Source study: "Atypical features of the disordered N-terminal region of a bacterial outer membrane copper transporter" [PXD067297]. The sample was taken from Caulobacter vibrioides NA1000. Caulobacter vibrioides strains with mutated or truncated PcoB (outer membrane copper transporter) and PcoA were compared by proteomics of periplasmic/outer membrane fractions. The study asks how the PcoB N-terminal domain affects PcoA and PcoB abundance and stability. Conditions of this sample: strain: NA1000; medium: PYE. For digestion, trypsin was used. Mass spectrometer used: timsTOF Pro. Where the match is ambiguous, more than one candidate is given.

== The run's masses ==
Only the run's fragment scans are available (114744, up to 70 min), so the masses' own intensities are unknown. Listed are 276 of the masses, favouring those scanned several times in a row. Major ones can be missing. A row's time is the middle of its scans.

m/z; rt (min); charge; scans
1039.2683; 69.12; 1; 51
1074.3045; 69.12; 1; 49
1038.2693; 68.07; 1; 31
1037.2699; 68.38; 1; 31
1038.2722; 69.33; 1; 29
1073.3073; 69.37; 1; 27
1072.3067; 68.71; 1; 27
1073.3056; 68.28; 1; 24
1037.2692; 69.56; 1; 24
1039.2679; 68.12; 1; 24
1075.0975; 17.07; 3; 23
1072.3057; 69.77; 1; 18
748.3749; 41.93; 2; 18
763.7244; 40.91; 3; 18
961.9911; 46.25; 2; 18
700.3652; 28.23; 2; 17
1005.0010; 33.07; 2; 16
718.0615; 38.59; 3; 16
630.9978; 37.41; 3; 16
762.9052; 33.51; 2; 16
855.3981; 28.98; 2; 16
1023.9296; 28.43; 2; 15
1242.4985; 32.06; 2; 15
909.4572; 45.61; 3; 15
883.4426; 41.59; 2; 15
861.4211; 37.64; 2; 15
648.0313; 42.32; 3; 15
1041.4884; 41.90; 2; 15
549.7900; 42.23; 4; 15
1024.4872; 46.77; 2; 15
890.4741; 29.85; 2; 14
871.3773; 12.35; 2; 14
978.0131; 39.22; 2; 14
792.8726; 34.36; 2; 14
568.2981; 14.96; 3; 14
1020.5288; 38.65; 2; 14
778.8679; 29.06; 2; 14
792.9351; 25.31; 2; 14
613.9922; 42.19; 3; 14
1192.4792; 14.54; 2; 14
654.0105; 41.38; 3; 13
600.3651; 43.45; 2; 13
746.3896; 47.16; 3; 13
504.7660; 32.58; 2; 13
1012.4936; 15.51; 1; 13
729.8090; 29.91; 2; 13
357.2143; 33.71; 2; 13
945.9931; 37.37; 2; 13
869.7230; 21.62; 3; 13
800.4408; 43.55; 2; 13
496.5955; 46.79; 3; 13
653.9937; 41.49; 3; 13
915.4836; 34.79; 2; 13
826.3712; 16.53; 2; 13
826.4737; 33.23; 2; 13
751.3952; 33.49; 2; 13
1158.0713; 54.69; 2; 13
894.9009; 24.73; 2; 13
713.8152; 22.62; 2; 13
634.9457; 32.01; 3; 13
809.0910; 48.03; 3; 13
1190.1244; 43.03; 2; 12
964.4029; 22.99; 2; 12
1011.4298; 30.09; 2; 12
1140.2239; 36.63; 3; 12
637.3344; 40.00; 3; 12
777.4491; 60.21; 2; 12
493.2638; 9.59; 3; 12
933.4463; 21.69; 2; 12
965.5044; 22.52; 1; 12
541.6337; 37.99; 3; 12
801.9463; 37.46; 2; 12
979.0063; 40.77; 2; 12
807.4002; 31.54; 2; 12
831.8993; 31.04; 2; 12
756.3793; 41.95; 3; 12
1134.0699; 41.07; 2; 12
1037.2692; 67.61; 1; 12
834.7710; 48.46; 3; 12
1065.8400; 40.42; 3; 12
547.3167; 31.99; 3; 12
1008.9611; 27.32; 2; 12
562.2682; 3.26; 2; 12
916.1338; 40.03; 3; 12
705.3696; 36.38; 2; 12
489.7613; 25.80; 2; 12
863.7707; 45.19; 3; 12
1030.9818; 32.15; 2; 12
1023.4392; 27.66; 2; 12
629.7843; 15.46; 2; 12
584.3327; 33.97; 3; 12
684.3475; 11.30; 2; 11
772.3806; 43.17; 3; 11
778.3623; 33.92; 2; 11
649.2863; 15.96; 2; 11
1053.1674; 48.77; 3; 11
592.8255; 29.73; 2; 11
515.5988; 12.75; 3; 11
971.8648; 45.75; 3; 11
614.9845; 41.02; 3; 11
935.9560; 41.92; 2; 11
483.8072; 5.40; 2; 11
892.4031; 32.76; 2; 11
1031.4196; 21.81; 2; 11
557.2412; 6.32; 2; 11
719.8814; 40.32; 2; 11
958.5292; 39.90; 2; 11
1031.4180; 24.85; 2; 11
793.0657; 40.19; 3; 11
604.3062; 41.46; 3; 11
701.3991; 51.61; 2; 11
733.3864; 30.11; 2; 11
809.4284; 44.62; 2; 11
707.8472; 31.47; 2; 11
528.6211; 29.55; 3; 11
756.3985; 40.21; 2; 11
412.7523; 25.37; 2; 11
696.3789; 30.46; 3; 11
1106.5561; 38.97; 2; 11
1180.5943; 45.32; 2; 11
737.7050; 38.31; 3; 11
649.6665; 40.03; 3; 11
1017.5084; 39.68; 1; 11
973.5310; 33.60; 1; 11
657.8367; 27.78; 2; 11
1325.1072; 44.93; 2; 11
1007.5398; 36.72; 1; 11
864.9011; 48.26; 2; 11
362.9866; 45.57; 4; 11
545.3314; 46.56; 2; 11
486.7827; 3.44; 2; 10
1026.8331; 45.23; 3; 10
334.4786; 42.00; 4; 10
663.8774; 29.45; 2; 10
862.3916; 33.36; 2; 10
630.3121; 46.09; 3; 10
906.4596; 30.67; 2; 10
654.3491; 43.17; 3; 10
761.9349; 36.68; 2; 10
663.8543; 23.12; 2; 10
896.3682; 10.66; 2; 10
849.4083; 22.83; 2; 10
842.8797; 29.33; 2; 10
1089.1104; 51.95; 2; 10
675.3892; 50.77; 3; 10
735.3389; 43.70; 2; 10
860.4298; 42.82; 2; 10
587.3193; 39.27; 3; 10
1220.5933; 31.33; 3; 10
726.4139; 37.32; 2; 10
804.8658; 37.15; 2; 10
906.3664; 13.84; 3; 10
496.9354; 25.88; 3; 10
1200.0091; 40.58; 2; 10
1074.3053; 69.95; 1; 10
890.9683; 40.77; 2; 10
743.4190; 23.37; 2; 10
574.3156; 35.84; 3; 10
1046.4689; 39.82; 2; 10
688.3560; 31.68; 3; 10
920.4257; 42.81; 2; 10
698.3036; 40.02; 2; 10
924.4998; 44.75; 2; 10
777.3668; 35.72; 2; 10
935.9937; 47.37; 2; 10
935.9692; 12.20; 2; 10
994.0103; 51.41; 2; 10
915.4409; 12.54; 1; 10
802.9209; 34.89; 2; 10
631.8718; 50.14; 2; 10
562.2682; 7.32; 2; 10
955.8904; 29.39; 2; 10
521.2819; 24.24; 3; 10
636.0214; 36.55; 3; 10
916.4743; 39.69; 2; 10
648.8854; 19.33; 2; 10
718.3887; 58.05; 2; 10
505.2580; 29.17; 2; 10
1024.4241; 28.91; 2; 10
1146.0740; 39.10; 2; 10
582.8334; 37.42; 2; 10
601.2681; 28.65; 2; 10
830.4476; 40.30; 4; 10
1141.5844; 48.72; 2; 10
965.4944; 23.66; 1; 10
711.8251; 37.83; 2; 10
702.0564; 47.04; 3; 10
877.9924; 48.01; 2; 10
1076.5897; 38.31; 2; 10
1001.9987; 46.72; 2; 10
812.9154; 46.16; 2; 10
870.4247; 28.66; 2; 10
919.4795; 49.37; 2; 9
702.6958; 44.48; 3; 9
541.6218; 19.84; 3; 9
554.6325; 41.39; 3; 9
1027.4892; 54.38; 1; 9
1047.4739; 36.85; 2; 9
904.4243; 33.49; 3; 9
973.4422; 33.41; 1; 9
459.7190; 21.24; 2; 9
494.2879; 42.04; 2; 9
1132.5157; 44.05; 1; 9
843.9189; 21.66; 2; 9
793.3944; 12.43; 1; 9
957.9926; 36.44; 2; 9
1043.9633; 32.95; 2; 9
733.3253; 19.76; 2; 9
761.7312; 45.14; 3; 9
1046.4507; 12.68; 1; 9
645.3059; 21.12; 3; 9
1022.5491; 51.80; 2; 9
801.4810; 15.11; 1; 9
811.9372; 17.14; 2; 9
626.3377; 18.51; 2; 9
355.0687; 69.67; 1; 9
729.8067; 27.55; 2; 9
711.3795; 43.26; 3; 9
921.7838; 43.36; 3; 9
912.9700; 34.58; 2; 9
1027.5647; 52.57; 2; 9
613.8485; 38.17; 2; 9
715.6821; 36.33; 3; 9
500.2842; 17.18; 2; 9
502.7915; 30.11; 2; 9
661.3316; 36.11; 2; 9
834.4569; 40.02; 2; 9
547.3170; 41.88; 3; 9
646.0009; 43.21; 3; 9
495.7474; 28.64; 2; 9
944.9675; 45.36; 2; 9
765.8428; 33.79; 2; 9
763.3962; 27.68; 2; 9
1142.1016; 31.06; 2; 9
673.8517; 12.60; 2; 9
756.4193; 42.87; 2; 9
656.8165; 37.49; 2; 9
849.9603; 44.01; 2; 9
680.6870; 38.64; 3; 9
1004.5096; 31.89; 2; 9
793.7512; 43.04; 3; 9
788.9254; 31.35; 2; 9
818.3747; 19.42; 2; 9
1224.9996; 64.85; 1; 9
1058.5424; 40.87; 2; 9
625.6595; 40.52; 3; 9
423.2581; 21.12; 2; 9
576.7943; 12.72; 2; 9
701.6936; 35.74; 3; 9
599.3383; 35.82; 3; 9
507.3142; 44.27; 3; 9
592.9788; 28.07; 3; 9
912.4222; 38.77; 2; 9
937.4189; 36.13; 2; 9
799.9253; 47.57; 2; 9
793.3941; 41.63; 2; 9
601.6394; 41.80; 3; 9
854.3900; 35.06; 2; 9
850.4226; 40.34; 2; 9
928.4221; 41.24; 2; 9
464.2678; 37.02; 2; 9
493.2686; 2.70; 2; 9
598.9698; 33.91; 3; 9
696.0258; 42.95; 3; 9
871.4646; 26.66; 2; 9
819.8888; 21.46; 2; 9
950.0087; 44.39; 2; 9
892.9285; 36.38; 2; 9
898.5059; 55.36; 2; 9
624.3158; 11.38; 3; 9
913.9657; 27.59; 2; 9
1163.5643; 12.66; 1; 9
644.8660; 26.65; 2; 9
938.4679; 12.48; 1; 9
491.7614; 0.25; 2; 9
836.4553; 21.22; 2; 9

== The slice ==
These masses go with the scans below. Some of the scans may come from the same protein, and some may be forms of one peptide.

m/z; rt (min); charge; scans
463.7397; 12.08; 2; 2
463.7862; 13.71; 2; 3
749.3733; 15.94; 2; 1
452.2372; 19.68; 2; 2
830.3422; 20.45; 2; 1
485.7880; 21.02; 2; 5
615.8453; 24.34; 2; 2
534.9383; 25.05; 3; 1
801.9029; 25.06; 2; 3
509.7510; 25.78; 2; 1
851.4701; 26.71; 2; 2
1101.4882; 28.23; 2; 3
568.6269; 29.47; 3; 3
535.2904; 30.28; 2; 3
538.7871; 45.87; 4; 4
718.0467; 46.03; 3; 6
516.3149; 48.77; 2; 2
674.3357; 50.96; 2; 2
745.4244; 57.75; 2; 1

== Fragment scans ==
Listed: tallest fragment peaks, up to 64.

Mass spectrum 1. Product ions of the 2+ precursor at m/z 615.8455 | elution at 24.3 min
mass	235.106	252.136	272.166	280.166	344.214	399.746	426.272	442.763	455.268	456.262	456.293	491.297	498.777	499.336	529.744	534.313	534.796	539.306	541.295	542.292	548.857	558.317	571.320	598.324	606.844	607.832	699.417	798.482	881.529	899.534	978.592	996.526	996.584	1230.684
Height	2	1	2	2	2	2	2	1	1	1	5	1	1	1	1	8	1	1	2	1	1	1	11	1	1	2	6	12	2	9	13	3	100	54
Best candidate: YAPTVKDLAPR
Probability: 0.99
Source protein: Succinate dehydrogenase flavoprotein subunit (CCNA_03642, A0A0H3CCQ9)
Ions assigned: 235.106 [b2], 399.746 [y7^2], 426.272 [int. PTVK], 456.293 [y4], 534.313 [y10^2], 541.295 [int. PTVKD], 571.320 [y5], 606.844 [precursor-H2O^2], 699.417 [y6], 798.482 [y7], 881.529 [y8-H2O], 899.534 [y8], 996.584 [y9], 1230.684 [precursor]

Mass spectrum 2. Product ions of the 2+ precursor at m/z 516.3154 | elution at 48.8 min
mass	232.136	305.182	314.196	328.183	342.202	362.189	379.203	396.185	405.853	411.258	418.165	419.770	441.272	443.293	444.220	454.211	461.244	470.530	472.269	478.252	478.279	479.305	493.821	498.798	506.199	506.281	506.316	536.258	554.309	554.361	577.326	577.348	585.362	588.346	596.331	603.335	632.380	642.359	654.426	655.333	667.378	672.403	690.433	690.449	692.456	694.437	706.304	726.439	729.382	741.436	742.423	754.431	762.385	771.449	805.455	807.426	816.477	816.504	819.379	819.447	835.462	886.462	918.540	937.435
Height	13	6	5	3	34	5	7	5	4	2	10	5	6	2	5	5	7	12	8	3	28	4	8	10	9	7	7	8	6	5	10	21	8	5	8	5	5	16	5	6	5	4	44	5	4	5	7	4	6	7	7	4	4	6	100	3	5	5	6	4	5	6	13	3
Best candidate: LIDLVVFGR
Probability: 0.99
Source protein: Succinate dehydrogenase flavoprotein subunit (CCNA_03642, A0A0H3CCQ9)
Ions assigned: 342.202 [b3], 362.189 [y3-NH3], 379.203 [y3], 441.272 [int. IDLV], 461.244 [y4-NH3], 478.279 [y4], 554.361 [b5], 577.348 [y5], 690.433 [y6], 805.455 [y7], 918.540 [y8]

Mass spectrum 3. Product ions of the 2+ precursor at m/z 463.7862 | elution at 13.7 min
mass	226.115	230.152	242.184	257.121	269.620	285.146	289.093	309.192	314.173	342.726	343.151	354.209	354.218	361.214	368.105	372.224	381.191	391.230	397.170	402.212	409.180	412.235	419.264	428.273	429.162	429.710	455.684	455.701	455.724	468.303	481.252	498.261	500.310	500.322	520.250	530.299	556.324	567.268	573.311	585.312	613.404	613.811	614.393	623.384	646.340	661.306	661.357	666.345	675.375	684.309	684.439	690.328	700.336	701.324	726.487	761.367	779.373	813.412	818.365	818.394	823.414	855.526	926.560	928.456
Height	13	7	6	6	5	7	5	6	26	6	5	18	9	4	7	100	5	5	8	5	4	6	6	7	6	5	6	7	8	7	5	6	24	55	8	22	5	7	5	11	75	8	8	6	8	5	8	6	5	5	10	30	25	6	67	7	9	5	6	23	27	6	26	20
Best candidate: AEILKPGAK
Probability: 0.99
Source protein: Succinate dehydrogenase flavoprotein subunit (CCNA_03642, A0A0H3CCQ9)
Ions assigned: 314.173 [b3], 372.224 [y4], 419.264 [y8-H2O^2], 428.273 [y8^2], 500.322 [y5], 613.404 [y6], 726.487 [y7], 855.526 [y8]

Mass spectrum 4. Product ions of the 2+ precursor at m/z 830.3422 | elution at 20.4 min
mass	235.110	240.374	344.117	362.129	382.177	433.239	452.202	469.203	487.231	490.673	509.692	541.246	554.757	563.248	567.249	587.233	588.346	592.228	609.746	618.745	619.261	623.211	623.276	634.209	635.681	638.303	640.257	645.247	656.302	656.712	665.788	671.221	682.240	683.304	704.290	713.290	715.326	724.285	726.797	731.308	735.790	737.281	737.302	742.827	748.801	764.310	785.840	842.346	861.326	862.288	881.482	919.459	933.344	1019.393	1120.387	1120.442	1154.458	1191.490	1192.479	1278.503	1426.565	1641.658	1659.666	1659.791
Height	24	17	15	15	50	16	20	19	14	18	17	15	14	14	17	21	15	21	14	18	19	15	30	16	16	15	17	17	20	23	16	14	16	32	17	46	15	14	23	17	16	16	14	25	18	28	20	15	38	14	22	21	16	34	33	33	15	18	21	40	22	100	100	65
Best candidate: AYFSATSAHTC(+57.02)TGDGN
Probability: 0.99
Source protein: Succinate dehydrogenase flavoprotein subunit (CCNA_03642, A0A0H3CCQ9)
Ions assigned: 235.110 [b2], 344.117 [y4-H2O], 362.129 [y4], 382.177 [b3], 469.203 [b4], 587.233 [y12-H2O^2], 623.211 [y6], 623.276 [b6-H2O], 704.290 [y14-H2O^2], 713.290 [y14^2], 726.797 [b14-H2O^2], 735.790 [b14^2], 764.310 [b15^2], 861.326 [y8], 1019.393 [y10], 1120.442 [y11], 1191.490 [y12], 1278.503 [y13], 1659.666 [precursor]

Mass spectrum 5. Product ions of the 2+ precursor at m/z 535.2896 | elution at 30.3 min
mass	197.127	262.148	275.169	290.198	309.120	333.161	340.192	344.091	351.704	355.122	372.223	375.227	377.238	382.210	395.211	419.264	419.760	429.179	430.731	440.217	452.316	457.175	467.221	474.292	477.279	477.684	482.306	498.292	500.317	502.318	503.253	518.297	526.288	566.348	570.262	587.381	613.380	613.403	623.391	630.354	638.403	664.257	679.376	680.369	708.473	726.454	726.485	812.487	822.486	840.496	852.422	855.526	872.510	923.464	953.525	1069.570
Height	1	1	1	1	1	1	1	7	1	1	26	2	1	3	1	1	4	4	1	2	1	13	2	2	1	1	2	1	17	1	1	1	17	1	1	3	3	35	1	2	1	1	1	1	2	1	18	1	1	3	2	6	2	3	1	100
Compared with scan 3, this peptide measures about 143.01 Da heavier. Shared peaks include scan 3's y4, y5, y6, y7 and y8. Shifted by that mass: that scan's b3 to 457.175 (b4 here).
Best candidate: C(+39.99)AEILKPGAK
Probability: 0.75
Source protein: Succinate dehydrogenase flavoprotein subunit (CCNA_03642, A0A0H3CCQ9), if the peptide is right
Ions assigned: 275.169 [y3], 344.091 [b3], 372.223 [y4], 419.264 [y8-H2O^2], 419.760 [y8-NH3^2], 429.179 [a4], 457.175 [b4], 500.317 [y5], 526.288 [precursor-H2O^2], 570.262 [b5], 613.403 [y6], 726.485 [y7], 852.422 [b8], 855.526 [y8], 923.464 [b9], 1069.570 [precursor]

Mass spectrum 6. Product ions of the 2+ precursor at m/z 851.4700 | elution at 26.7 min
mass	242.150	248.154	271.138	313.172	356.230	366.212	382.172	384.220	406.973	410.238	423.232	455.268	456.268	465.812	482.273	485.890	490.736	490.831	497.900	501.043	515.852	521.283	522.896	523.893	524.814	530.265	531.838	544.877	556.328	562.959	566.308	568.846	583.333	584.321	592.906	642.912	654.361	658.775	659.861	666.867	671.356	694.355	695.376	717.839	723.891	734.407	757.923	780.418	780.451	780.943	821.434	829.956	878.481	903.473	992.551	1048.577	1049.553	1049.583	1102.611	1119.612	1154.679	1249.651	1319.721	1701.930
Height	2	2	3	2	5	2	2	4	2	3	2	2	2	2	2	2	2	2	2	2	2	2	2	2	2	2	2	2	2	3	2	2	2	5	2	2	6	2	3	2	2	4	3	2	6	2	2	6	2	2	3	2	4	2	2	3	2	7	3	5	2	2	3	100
Best candidate: AALGAAQAGLK(+57.02)TAC(+57.02)ITK
Probability: 0.75
Source protein: Succinate dehydrogenase flavoprotein subunit (CCNA_03642, A0A0H3CCQ9), if the peptide is right
Ions assigned: 242.150 [int. ALG], 271.138 [int. AAQ], 356.230 [a5], 366.212 [b5-H2O], 384.220 [b5], 455.268 [b6], 521.283 [y4], 654.361 [b8], 659.861 [y12^2], 671.356 [b14^2], 694.355 [b9-NH3], 695.376 [y13^2], 723.891 [y14^2], 780.418 [y15^2], 878.481 [y7], 992.551 [b11-NH3], 1048.577 [y9], 1102.611 [y10-NH3], 1119.612 [y10], 1701.930 [precursor]

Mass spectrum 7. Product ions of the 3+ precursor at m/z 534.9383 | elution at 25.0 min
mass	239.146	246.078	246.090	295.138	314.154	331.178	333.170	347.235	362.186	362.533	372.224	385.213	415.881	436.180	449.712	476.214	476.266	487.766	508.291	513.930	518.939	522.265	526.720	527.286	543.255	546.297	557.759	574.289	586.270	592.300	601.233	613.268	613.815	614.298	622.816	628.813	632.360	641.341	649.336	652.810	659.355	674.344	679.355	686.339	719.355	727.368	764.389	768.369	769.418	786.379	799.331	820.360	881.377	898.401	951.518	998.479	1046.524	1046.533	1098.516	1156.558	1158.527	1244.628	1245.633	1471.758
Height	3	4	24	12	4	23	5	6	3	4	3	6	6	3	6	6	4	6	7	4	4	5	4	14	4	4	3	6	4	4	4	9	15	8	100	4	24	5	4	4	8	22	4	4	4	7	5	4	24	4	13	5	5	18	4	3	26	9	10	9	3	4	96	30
Best candidate: MGGIPTNYHGEVVTK
Probability: 0.99
Source protein: Succinate dehydrogenase flavoprotein subunit (CCNA_03642, A0A0H3CCQ9)
Ions assigned: 246.090 [b3], 385.213 [y7^2], 476.214 [int. PTNY], 574.289 [y10^2], 613.268 [int. PTNYH], 613.815 [y11-H2O^2], 614.298 [y11-NH3^2], 622.816 [y11^2], 632.360 [y6], 679.355 [y12^2], 727.368 [y14-H2O^2], 769.418 [y7], 1046.524 [y9], 1244.628 [y11], 1471.758 [y14]

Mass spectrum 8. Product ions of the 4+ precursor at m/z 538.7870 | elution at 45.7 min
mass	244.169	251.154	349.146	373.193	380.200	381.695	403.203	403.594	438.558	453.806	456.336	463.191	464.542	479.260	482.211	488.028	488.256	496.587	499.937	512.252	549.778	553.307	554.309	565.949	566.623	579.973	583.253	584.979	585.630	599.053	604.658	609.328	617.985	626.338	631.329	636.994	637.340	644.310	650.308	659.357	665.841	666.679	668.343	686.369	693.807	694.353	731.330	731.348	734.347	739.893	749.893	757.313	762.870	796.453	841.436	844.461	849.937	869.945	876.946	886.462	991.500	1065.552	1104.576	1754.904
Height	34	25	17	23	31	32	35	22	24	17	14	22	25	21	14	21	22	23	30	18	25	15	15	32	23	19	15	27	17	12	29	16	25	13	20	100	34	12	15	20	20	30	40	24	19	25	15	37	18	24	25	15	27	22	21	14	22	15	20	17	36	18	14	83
Best candidate: GVGPNKDHIFLHLDHLDPK
Probability: 0.90
Source protein: Succinate dehydrogenase flavoprotein subunit (CCNA_03642, A0A0H3CCQ9)
Ions assigned: 244.169 [y2], 403.203 [b8^2], 553.307 [b6], 609.328 [y5], 636.994 [b17^3], 668.343 [b7], 1065.552 [b10]

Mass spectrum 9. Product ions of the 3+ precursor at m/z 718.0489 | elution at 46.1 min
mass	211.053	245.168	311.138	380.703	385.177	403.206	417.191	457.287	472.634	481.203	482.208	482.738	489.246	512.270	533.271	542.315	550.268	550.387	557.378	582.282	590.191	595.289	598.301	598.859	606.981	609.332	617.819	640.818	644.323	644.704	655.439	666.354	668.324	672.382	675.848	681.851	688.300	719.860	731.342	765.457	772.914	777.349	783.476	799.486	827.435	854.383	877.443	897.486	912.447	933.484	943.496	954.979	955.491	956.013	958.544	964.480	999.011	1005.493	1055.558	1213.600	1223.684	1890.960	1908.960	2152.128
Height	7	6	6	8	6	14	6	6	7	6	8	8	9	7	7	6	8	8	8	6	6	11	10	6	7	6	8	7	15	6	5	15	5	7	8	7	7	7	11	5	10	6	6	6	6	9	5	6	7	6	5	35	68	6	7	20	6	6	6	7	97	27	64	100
Best candidate: GVGPNKDHIFLHLDHLDPK
Probability: 0.90
Source protein: Succinate dehydrogenase flavoprotein subunit (CCNA_03642, A0A0H3CCQ9)
Ions assigned: 403.206 [b8^2], 533.271 [b10^2], 609.332 [y5], 617.819 [y10^2], 668.324 [b7], 897.486 [b16^2], 954.979 [b17^2], 1890.960 [b17-H2O], 1908.960 [b17], 2152.128 [precursor]

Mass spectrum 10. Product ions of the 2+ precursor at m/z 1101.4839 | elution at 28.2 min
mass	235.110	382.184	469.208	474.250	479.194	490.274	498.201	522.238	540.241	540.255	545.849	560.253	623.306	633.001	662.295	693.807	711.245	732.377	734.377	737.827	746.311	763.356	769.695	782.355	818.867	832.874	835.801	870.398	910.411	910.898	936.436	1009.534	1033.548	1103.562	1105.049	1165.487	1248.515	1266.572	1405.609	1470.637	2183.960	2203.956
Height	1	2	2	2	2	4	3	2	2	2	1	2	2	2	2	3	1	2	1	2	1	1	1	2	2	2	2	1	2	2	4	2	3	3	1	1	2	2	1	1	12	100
Against scan 4, the neutral mass is about 542.28 Da heavier. Recurring here: scan 4's b2 and b4. Moved by the same mass: that scan's y6 to 1165.487 (y11 here).
Best candidate: AYFSATSAHTC(+57.02)TGDGNAMALR
Probability: 0.90
Source protein: Succinate dehydrogenase flavoprotein subunit (CCNA_03642, A0A0H3CCQ9)
Ions assigned: 235.110 [b2], 469.208 [b4], 490.274 [y4], 522.238 [b5-H2O], 540.241 [b5], 693.807 [y13-NH3^2], 732.377 [y7], 737.827 [y14^2], 910.898 [y18^2], 936.436 [b9], 1165.487 [y11], 1248.515 [y12-H2O], 1266.572 [y12]

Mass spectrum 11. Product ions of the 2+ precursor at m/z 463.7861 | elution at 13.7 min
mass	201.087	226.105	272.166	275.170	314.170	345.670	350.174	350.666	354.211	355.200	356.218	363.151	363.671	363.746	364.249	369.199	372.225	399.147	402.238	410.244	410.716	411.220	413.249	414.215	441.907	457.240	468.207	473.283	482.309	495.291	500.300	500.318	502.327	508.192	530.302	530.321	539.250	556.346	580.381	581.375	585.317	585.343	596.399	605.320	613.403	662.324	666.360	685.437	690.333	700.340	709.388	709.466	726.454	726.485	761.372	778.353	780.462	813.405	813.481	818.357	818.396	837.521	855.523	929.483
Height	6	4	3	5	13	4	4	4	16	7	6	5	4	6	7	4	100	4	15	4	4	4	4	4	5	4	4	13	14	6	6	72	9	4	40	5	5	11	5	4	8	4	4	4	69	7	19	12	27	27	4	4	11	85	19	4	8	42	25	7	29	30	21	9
Same precursor as scan 3 and at about the same time. Shared peaks include scan 3's b3, y4, y5, y6, y7 and y8.
Best candidate: AEILKPGAK
Probability: 0.99
Source protein: Succinate dehydrogenase flavoprotein subunit (CCNA_03642, A0A0H3CCQ9)
Ions assigned: 201.087 [b2], 275.170 [y3], 314.170 [b3], 354.211 [y4-H2O], 355.200 [y4-NH3], 356.218 [int. EIL], 363.746 [y7^2], 372.225 [y4], 500.318 [y5], 613.403 [y6], 709.466 [y7-NH3], 726.485 [y7], 780.462 [b8], 837.521 [y8-H2O], 855.523 [y8]

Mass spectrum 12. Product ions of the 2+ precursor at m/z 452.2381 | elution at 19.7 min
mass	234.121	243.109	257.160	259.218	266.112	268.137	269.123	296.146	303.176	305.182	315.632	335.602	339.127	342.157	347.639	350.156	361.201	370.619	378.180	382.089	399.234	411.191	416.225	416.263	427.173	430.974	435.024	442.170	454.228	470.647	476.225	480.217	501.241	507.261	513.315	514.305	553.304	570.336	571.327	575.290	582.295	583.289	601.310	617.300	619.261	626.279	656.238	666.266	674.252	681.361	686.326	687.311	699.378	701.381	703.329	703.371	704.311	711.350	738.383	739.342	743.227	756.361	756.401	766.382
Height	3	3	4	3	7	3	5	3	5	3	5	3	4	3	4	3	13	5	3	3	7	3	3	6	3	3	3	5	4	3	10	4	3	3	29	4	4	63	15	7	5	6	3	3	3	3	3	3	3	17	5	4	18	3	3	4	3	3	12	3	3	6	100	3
Best candidate: FGEGPIQR
Probability: 0.99
Source protein: Succinate dehydrogenase flavoprotein subunit (CCNA_03642, A0A0H3CCQ9)
Ions assigned: 257.160 [y4^2], 303.176 [y2], 399.234 [y3-NH3], 416.263 [y3], 513.315 [y4], 553.304 [y5-NH3], 570.336 [y5], 583.289 [b6-H2O], 699.378 [y6], 711.350 [b7-H2O], 738.383 [y7-H2O], 756.401 [y7]

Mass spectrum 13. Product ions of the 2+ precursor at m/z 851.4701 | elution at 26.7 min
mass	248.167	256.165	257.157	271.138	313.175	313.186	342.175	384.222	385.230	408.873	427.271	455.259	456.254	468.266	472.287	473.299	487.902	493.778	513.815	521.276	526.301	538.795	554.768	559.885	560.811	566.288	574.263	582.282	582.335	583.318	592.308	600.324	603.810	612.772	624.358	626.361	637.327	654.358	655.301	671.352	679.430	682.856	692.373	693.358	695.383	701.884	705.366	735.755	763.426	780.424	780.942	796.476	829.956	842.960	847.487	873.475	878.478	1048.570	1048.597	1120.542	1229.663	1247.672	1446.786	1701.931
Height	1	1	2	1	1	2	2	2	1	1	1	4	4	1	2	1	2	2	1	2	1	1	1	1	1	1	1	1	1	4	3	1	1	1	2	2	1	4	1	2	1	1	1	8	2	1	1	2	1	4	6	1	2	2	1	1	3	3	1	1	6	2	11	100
Best candidate: AALGAAQAGLK(+57.02)TAC(+57.02)ITK
Probability: 0.75
Source protein: Succinate dehydrogenase flavoprotein subunit (CCNA_03642, A0A0H3CCQ9), if the peptide is right
Ions assigned: 256.165 [b3], 271.138 [int. AAQ], 313.186 [b4], 342.175 [int. AAQA], 384.222 [b5], 455.259 [b6], 521.276 [y4], 566.288 [b7-NH3], 582.335 [b13-H2O^2], 583.318 [b7], 592.308 [y5], 626.361 [a8], 637.327 [b8-NH3], 654.358 [b8], 671.352 [b14^2], 693.358 [y6], 695.383 [y13^2], 780.424 [y15^2], 842.960 [precursor-NH3^2], 878.478 [y7], 1048.570 [y9], 1229.663 [y11-H2O], 1247.672 [y11], 1446.786 [y14], 1701.931 [precursor]

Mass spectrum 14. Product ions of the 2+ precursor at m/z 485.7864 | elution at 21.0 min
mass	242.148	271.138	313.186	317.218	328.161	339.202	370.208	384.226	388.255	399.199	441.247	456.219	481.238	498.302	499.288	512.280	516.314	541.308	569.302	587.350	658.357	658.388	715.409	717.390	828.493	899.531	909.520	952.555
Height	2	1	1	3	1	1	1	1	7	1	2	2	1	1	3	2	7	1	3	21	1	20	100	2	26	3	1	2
Best candidate: AALGAAQAGLK
Probability: 0.99
Source protein: Succinate dehydrogenase flavoprotein subunit (CCNA_03642, A0A0H3CCQ9)
Ions assigned: 242.148 [int. ALG], 271.138 [int. AAQ], 313.186 [b4], 317.218 [y3], 328.161 [int. GAAQ], 370.208 [int. QAGL], 384.226 [b5], 388.255 [y4], 499.288 [y5-NH3], 516.314 [y5], 587.350 [y6], 658.388 [y7], 715.409 [y8], 828.493 [y9], 899.531 [y10]

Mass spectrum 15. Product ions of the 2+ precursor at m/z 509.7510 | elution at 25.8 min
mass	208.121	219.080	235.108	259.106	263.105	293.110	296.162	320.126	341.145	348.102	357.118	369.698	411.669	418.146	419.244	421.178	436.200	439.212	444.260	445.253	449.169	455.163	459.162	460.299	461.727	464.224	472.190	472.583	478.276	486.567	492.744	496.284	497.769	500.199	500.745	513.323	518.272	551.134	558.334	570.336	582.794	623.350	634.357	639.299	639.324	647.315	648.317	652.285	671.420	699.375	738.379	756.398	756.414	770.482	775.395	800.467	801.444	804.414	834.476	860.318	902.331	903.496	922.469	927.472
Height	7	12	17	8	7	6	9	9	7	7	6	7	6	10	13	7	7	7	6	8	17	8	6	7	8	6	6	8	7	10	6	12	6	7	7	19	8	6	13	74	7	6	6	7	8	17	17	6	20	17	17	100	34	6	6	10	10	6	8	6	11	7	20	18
Against scan 12, this peptide measures about 115.03 Da heavier. The peaks in common include scan 12's y4, y5, y6 and y7.
Best candidate: N(+0.98)FGEGPIQR
Probability: 0.95
Source protein: Succinate dehydrogenase flavoprotein subunit (CCNA_03642, A0A0H3CCQ9)
Ions assigned: 235.108 [a2], 263.105 [b2], 320.126 [b3], 341.145 [int. GEGP], 369.698 [y7-H2O^2], 449.169 [b4], 496.284 [y4-NH3], 500.745 [precursor-H2O^2], 513.323 [y4], 570.336 [y5], 699.375 [y6], 738.379 [y7-H2O], 756.398 [y7]

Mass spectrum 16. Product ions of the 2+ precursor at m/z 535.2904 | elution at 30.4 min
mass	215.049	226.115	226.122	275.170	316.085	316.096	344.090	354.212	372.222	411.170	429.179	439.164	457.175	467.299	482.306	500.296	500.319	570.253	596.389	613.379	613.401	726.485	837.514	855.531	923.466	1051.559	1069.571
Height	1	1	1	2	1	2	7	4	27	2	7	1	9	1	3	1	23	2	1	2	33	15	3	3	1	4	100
Compared with scan 3, this peptide measures about 143.01 Da heavier. The peaks in common include scan 3's y4, y5, y6, y7 and y8. Moved by the same mass: scan 3's b3 to 457.175 (b4 here).
Best candidate: C(+39.99)AEILKPGAK
Probability: 0.75
Source protein: Succinate dehydrogenase flavoprotein subunit (CCNA_03642, A0A0H3CCQ9), if the peptide is right
Ions assigned: 215.049 [b2], 275.170 [y3], 316.096 [a3], 344.090 [b3], 354.212 [y4-H2O], 372.222 [y4], 429.179 [a4], 439.164 [b4-H2O], 457.175 [b4], 500.319 [y5], 570.253 [b5], 613.401 [y6], 726.485 [y7], 837.514 [y8-H2O], 855.531 [y8], 923.466 [b9], 1069.571 [precursor]

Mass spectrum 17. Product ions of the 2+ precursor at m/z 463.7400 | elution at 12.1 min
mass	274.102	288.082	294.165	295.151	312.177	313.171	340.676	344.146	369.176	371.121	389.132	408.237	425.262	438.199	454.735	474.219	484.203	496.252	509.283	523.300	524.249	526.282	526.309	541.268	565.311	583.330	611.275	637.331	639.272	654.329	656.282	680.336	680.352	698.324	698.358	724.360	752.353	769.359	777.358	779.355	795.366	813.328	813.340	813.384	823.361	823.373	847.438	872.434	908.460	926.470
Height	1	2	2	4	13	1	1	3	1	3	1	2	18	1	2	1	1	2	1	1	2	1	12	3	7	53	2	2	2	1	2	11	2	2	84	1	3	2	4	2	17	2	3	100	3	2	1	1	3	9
Best candidate: LDDGTLHR
Probability: 0.99
Source protein: Succinate dehydrogenase flavoprotein subunit (CCNA_03642, A0A0H3CCQ9)
Ions assigned: 274.102 [int. DGT], 288.082 [int. DDG], 294.165 [y2-H2O], 295.151 [y2-NH3], 312.177 [y2], 340.676 [y6-H2O^2], 344.146 [b3], 389.132 [int. DDGT], 408.237 [y3-NH3], 425.262 [y3], 454.735 [precursor-H2O^2], 484.203 [b5-H2O], 509.283 [y4-NH3], 526.309 [y4], 583.330 [y5], 680.352 [y6-H2O], 698.358 [y6], 724.360 [a7], 752.353 [b7], 795.366 [y7-H2O], 813.384 [y7], 926.470 [precursor]

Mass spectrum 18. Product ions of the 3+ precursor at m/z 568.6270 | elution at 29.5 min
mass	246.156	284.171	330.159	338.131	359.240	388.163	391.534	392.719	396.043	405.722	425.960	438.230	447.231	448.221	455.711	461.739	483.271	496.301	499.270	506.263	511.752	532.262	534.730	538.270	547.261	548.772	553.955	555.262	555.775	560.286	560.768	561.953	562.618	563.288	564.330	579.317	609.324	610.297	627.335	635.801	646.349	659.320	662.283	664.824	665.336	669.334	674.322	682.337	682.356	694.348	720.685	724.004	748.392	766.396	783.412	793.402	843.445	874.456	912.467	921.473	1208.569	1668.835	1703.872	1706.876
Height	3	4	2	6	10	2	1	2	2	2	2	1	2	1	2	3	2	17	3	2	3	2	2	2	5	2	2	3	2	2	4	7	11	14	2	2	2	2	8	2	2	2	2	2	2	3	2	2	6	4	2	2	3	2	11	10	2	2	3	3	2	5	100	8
Best candidate: (-17.03)-QPELKDVQTDAHLAR
Probability: 0.99
Source protein: Succinate dehydrogenase flavoprotein subunit (CCNA_03642, A0A0H3CCQ9)
Ions assigned: 246.156 [y2], 284.171 [y5^2], 338.131 [b3], 359.240 [y3], 447.231 [y8-H2O^2], 496.301 [y4], 499.270 [y13^3], 511.752 [b9^2], 560.768 [b10-NH3^2], 562.618 [precursor-H2O^3], 563.288 [y10^2], 579.317 [b5], 627.335 [y11^2], 665.336 [y6-NH3], 682.356 [y6], 694.348 [b6], 748.392 [y13^2], 766.396 [y7-NH3], 783.412 [y7], 793.402 [b7], 921.473 [b8], 1208.569 [b11], 1703.872 [precursor]

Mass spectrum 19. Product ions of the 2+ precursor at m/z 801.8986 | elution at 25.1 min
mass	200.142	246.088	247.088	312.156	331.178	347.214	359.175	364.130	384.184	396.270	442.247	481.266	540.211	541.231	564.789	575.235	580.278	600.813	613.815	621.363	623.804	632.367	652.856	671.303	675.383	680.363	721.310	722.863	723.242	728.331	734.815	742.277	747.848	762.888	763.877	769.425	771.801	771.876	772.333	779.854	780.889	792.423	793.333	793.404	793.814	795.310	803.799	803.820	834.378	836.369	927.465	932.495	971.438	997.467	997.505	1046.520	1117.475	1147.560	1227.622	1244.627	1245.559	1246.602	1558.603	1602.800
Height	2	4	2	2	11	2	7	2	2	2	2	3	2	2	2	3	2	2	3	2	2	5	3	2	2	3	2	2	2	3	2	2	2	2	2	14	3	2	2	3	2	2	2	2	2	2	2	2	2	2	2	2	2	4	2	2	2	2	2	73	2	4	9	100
Same neutral mass as scan 7, at another charge and at about the same time. Shared peaks include that scan's b3, y6, y7, y9 and y11.
Best candidate: MGGIPTNYHGEVVTK
Probability: 0.99
Source protein: Succinate dehydrogenase flavoprotein subunit (CCNA_03642, A0A0H3CCQ9)
Ions assigned: 246.088 [b3], 331.178 [a4], 359.175 [b4], 613.815 [y11-H2O^2], 632.367 [y6], 769.425 [y7], 834.378 [b8], 932.495 [y8], 971.438 [b9], 1046.520 [y9], 1147.560 [y10], 1227.622 [y11-NH3], 1244.627 [y11], 1602.800 [precursor]

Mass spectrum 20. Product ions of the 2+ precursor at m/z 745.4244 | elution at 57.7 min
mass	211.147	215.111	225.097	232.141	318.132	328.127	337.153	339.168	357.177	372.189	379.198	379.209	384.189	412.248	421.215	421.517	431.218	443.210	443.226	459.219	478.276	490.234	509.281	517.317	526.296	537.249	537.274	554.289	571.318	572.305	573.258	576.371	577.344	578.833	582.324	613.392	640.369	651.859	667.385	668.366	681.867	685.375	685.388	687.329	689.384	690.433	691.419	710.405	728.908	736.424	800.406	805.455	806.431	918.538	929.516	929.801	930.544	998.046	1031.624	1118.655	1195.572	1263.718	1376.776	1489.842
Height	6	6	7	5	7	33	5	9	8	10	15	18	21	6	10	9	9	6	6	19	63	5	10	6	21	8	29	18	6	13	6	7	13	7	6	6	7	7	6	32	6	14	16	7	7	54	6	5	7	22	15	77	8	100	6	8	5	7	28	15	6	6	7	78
Relative to scan 2, the neutral mass is about 458.22 Da heavier. The peaks in common include that scan's y3, y4, y5, y6, y7 and y8. Shifted by that mass: that scan's b3 to 800.406 (b8 here).
Best candidate: LGSNSLIDLVVFGR
Probability: 0.99
Source protein: Succinate dehydrogenase flavoprotein subunit (CCNA_03642, A0A0H3CCQ9)
Ions assigned: 215.111 [y2-NH3], 232.141 [y2], 372.189 [b4], 379.209 [y3], 459.219 [b5], 478.276 [y4], 554.289 [b6-H2O], 572.305 [b6], 577.344 [y5], 651.859 [y12-NH3^2], 668.366 [b7-NH3], 685.388 [b7], 690.433 [y6], 736.424 [precursor-H2O^2], 800.406 [b8], 805.455 [y7], 918.538 [y8], 1031.624 [y9], 1118.655 [y10], 1489.842 [precursor]

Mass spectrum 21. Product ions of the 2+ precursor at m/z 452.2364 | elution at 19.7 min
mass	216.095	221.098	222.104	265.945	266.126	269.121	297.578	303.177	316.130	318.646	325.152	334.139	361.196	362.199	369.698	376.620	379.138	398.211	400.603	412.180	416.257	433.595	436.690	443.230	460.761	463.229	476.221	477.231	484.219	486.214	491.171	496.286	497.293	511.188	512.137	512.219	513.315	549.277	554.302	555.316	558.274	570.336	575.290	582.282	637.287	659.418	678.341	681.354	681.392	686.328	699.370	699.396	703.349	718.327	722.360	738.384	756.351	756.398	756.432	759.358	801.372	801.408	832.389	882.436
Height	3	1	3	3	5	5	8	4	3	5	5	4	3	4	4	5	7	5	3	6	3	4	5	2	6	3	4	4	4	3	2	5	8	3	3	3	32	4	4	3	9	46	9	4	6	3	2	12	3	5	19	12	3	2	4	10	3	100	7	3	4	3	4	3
The same precursor as scan 12 and at about the same time. Recurring here: that scan's y2, y3, y4, y5, y6 and y7.
Best candidate: FGEGPIQR
Probability: 0.99
Source protein: Succinate dehydrogenase flavoprotein subunit (CCNA_03642, A0A0H3CCQ9)
Ions assigned: 303.177 [y2], 316.130 [b3-H2O], 334.139 [b3], 369.698 [y7-H2O^2], 416.257 [y3], 443.230 [precursor-H2O^2], 496.286 [y4-NH3], 513.315 [y4], 570.336 [y5], 681.354 [y6-H2O], 699.370 [y6], 738.384 [y7-H2O], 756.398 [y7]

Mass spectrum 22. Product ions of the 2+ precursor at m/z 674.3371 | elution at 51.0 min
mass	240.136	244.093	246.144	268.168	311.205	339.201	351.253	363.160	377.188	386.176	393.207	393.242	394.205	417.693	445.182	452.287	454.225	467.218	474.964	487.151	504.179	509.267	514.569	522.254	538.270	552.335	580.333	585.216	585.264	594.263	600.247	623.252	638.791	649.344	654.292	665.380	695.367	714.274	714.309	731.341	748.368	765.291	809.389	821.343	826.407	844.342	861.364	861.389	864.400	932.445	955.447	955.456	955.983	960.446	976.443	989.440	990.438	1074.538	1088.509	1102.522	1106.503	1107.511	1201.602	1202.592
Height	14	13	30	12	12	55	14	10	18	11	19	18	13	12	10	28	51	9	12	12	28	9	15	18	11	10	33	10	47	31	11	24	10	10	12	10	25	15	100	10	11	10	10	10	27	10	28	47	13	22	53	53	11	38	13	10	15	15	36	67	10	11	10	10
Best candidate: AGLPLQDMEFVQ
Probability: 0.99
Source protein: Succinate dehydrogenase flavoprotein subunit (CCNA_03642, A0A0H3CCQ9)
Ions assigned: 246.144 [y2], 311.205 [a4], 339.201 [b4], 393.207 [y3], 452.287 [b5], 454.225 [int. PLQD], 522.254 [y4], 585.264 [int. PLQDM], 695.367 [b7], 714.309 [int. PLQDME], 809.389 [b8-NH3], 826.407 [b8], 955.456 [b9], 1088.509 [y9-H2O], 1102.522 [b10], 1106.503 [y9], 1107.511 [y9 13C], 1201.602 [b11], 1202.592 [y10-NH3]

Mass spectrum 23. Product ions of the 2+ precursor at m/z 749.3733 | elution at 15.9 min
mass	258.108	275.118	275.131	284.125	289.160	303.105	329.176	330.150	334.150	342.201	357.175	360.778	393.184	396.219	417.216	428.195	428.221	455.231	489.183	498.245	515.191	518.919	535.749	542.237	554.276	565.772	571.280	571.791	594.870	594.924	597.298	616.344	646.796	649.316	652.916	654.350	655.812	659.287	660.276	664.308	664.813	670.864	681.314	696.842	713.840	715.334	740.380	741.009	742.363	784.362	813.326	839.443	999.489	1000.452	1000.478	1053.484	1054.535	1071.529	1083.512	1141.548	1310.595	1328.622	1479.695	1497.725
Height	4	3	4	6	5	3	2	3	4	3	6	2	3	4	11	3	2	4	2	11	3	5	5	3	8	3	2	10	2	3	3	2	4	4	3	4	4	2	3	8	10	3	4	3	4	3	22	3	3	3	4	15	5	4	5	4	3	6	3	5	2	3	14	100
Best candidate: AVGEAAC(+57.02)VSVHGANR
Probability: 0.90
Source protein: Succinate dehydrogenase flavoprotein subunit (CCNA_03642, A0A0H3CCQ9)
Ions assigned: 258.108 [int. GEA], 289.160 [y2], 357.175 [b4], 417.216 [y4], 428.221 [b5], 554.276 [y5], 571.280 [y11^2], 655.812 [y13-NH3^2], 659.287 [b7], 664.308 [y13^2], 664.813 [y13^2 13C], 713.840 [y14^2], 740.380 [y7], 839.443 [y8], 999.489 [y9], 1053.484 [y10-NH3], 1141.548 [y11], 1310.595 [y13-NH3], 1497.725 [precursor]

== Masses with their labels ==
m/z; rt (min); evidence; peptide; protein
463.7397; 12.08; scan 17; LDDGTLHR; Succinate dehydrogenase flavoprotein subunit (A0A0H3CCQ9)
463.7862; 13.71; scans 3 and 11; AEILKPGAK; Succinate dehydrogenase flavoprotein subunit (A0A0H3CCQ9)
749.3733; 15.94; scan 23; AVGEAAC(+57.02)VSVHGANR; Succinate dehydrogenase flavoprotein subunit (A0A0H3CCQ9)
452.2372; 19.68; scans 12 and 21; FGEGPIQR; Succinate dehydrogenase flavoprotein subunit (A0A0H3CCQ9)
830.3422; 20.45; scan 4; AYFSATSAHTC(+57.02)TGDGN; Succinate dehydrogenase flavoprotein subunit (A0A0H3CCQ9)
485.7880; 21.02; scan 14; AALGAAQAGLK; Succinate dehydrogenase flavoprotein subunit (A0A0H3CCQ9)
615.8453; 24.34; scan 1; YAPTVKDLAPR; Succinate dehydrogenase flavoprotein subunit (A0A0H3CCQ9)
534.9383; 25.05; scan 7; MGGIPTNYHGEVVTK; Succinate dehydrogenase flavoprotein subunit (A0A0H3CCQ9)
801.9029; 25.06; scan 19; MGGIPTNYHGEVVTK; Succinate dehydrogenase flavoprotein subunit (A0A0H3CCQ9)
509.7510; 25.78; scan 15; N(+0.98)FGEGPIQR; Succinate dehydrogenase flavoprotein subunit (A0A0H3CCQ9)
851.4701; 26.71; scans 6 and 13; AALGAAQAGLK(+57.02)TAC(+57.02)ITK (uncertain); Succinate dehydrogenase flavoprotein subunit (A0A0H3CCQ9), if the peptide is right
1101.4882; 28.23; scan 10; AYFSATSAHTC(+57.02)TGDGNAMALR; Succinate dehydrogenase flavoprotein subunit (A0A0H3CCQ9)
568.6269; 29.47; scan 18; (-17.03)-QPELKDVQTDAHLAR; Succinate dehydrogenase flavoprotein subunit (A0A0H3CCQ9)
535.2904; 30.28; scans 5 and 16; C(+39.99)AEILKPGAK (uncertain); Succinate dehydrogenase flavoprotein subunit (A0A0H3CCQ9), if the peptide is right
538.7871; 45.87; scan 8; GVGPNKDHIFLHLDHLDPK; Succinate dehydrogenase flavoprotein subunit (A0A0H3CCQ9)
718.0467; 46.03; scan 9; GVGPNKDHIFLHLDHLDPK; Succinate dehydrogenase flavoprotein subunit (A0A0H3CCQ9)
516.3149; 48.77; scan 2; LIDLVVFGR; Succinate dehydrogenase flavoprotein subunit (A0A0H3CCQ9)
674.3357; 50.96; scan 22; AGLPLQDMEFVQ; Succinate dehydrogenase flavoprotein subunit (A0A0H3CCQ9)
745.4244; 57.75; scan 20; LGSNSLIDLVVFGR; Succinate dehydrogenase flavoprotein subunit (A0A0H3CCQ9)

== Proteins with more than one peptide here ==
- Scans 1, 2, 3, 4, 7, 8, 9, 10, 11, 12, 14, 15, 17, 18, 19, 20, 21, 22 and 23: 15 peptides of Succinate dehydrogenase flavoprotein subunit (CCNA_03642, A0A0H3CCQ9). These scans cover residues 25-35, 128-136, 187-194, 210-242, 278-288, 304-322, 358-372, 386-414 and 421-444 of its 595 residues. Scans 5, 6, 13 and 16 may belong here too.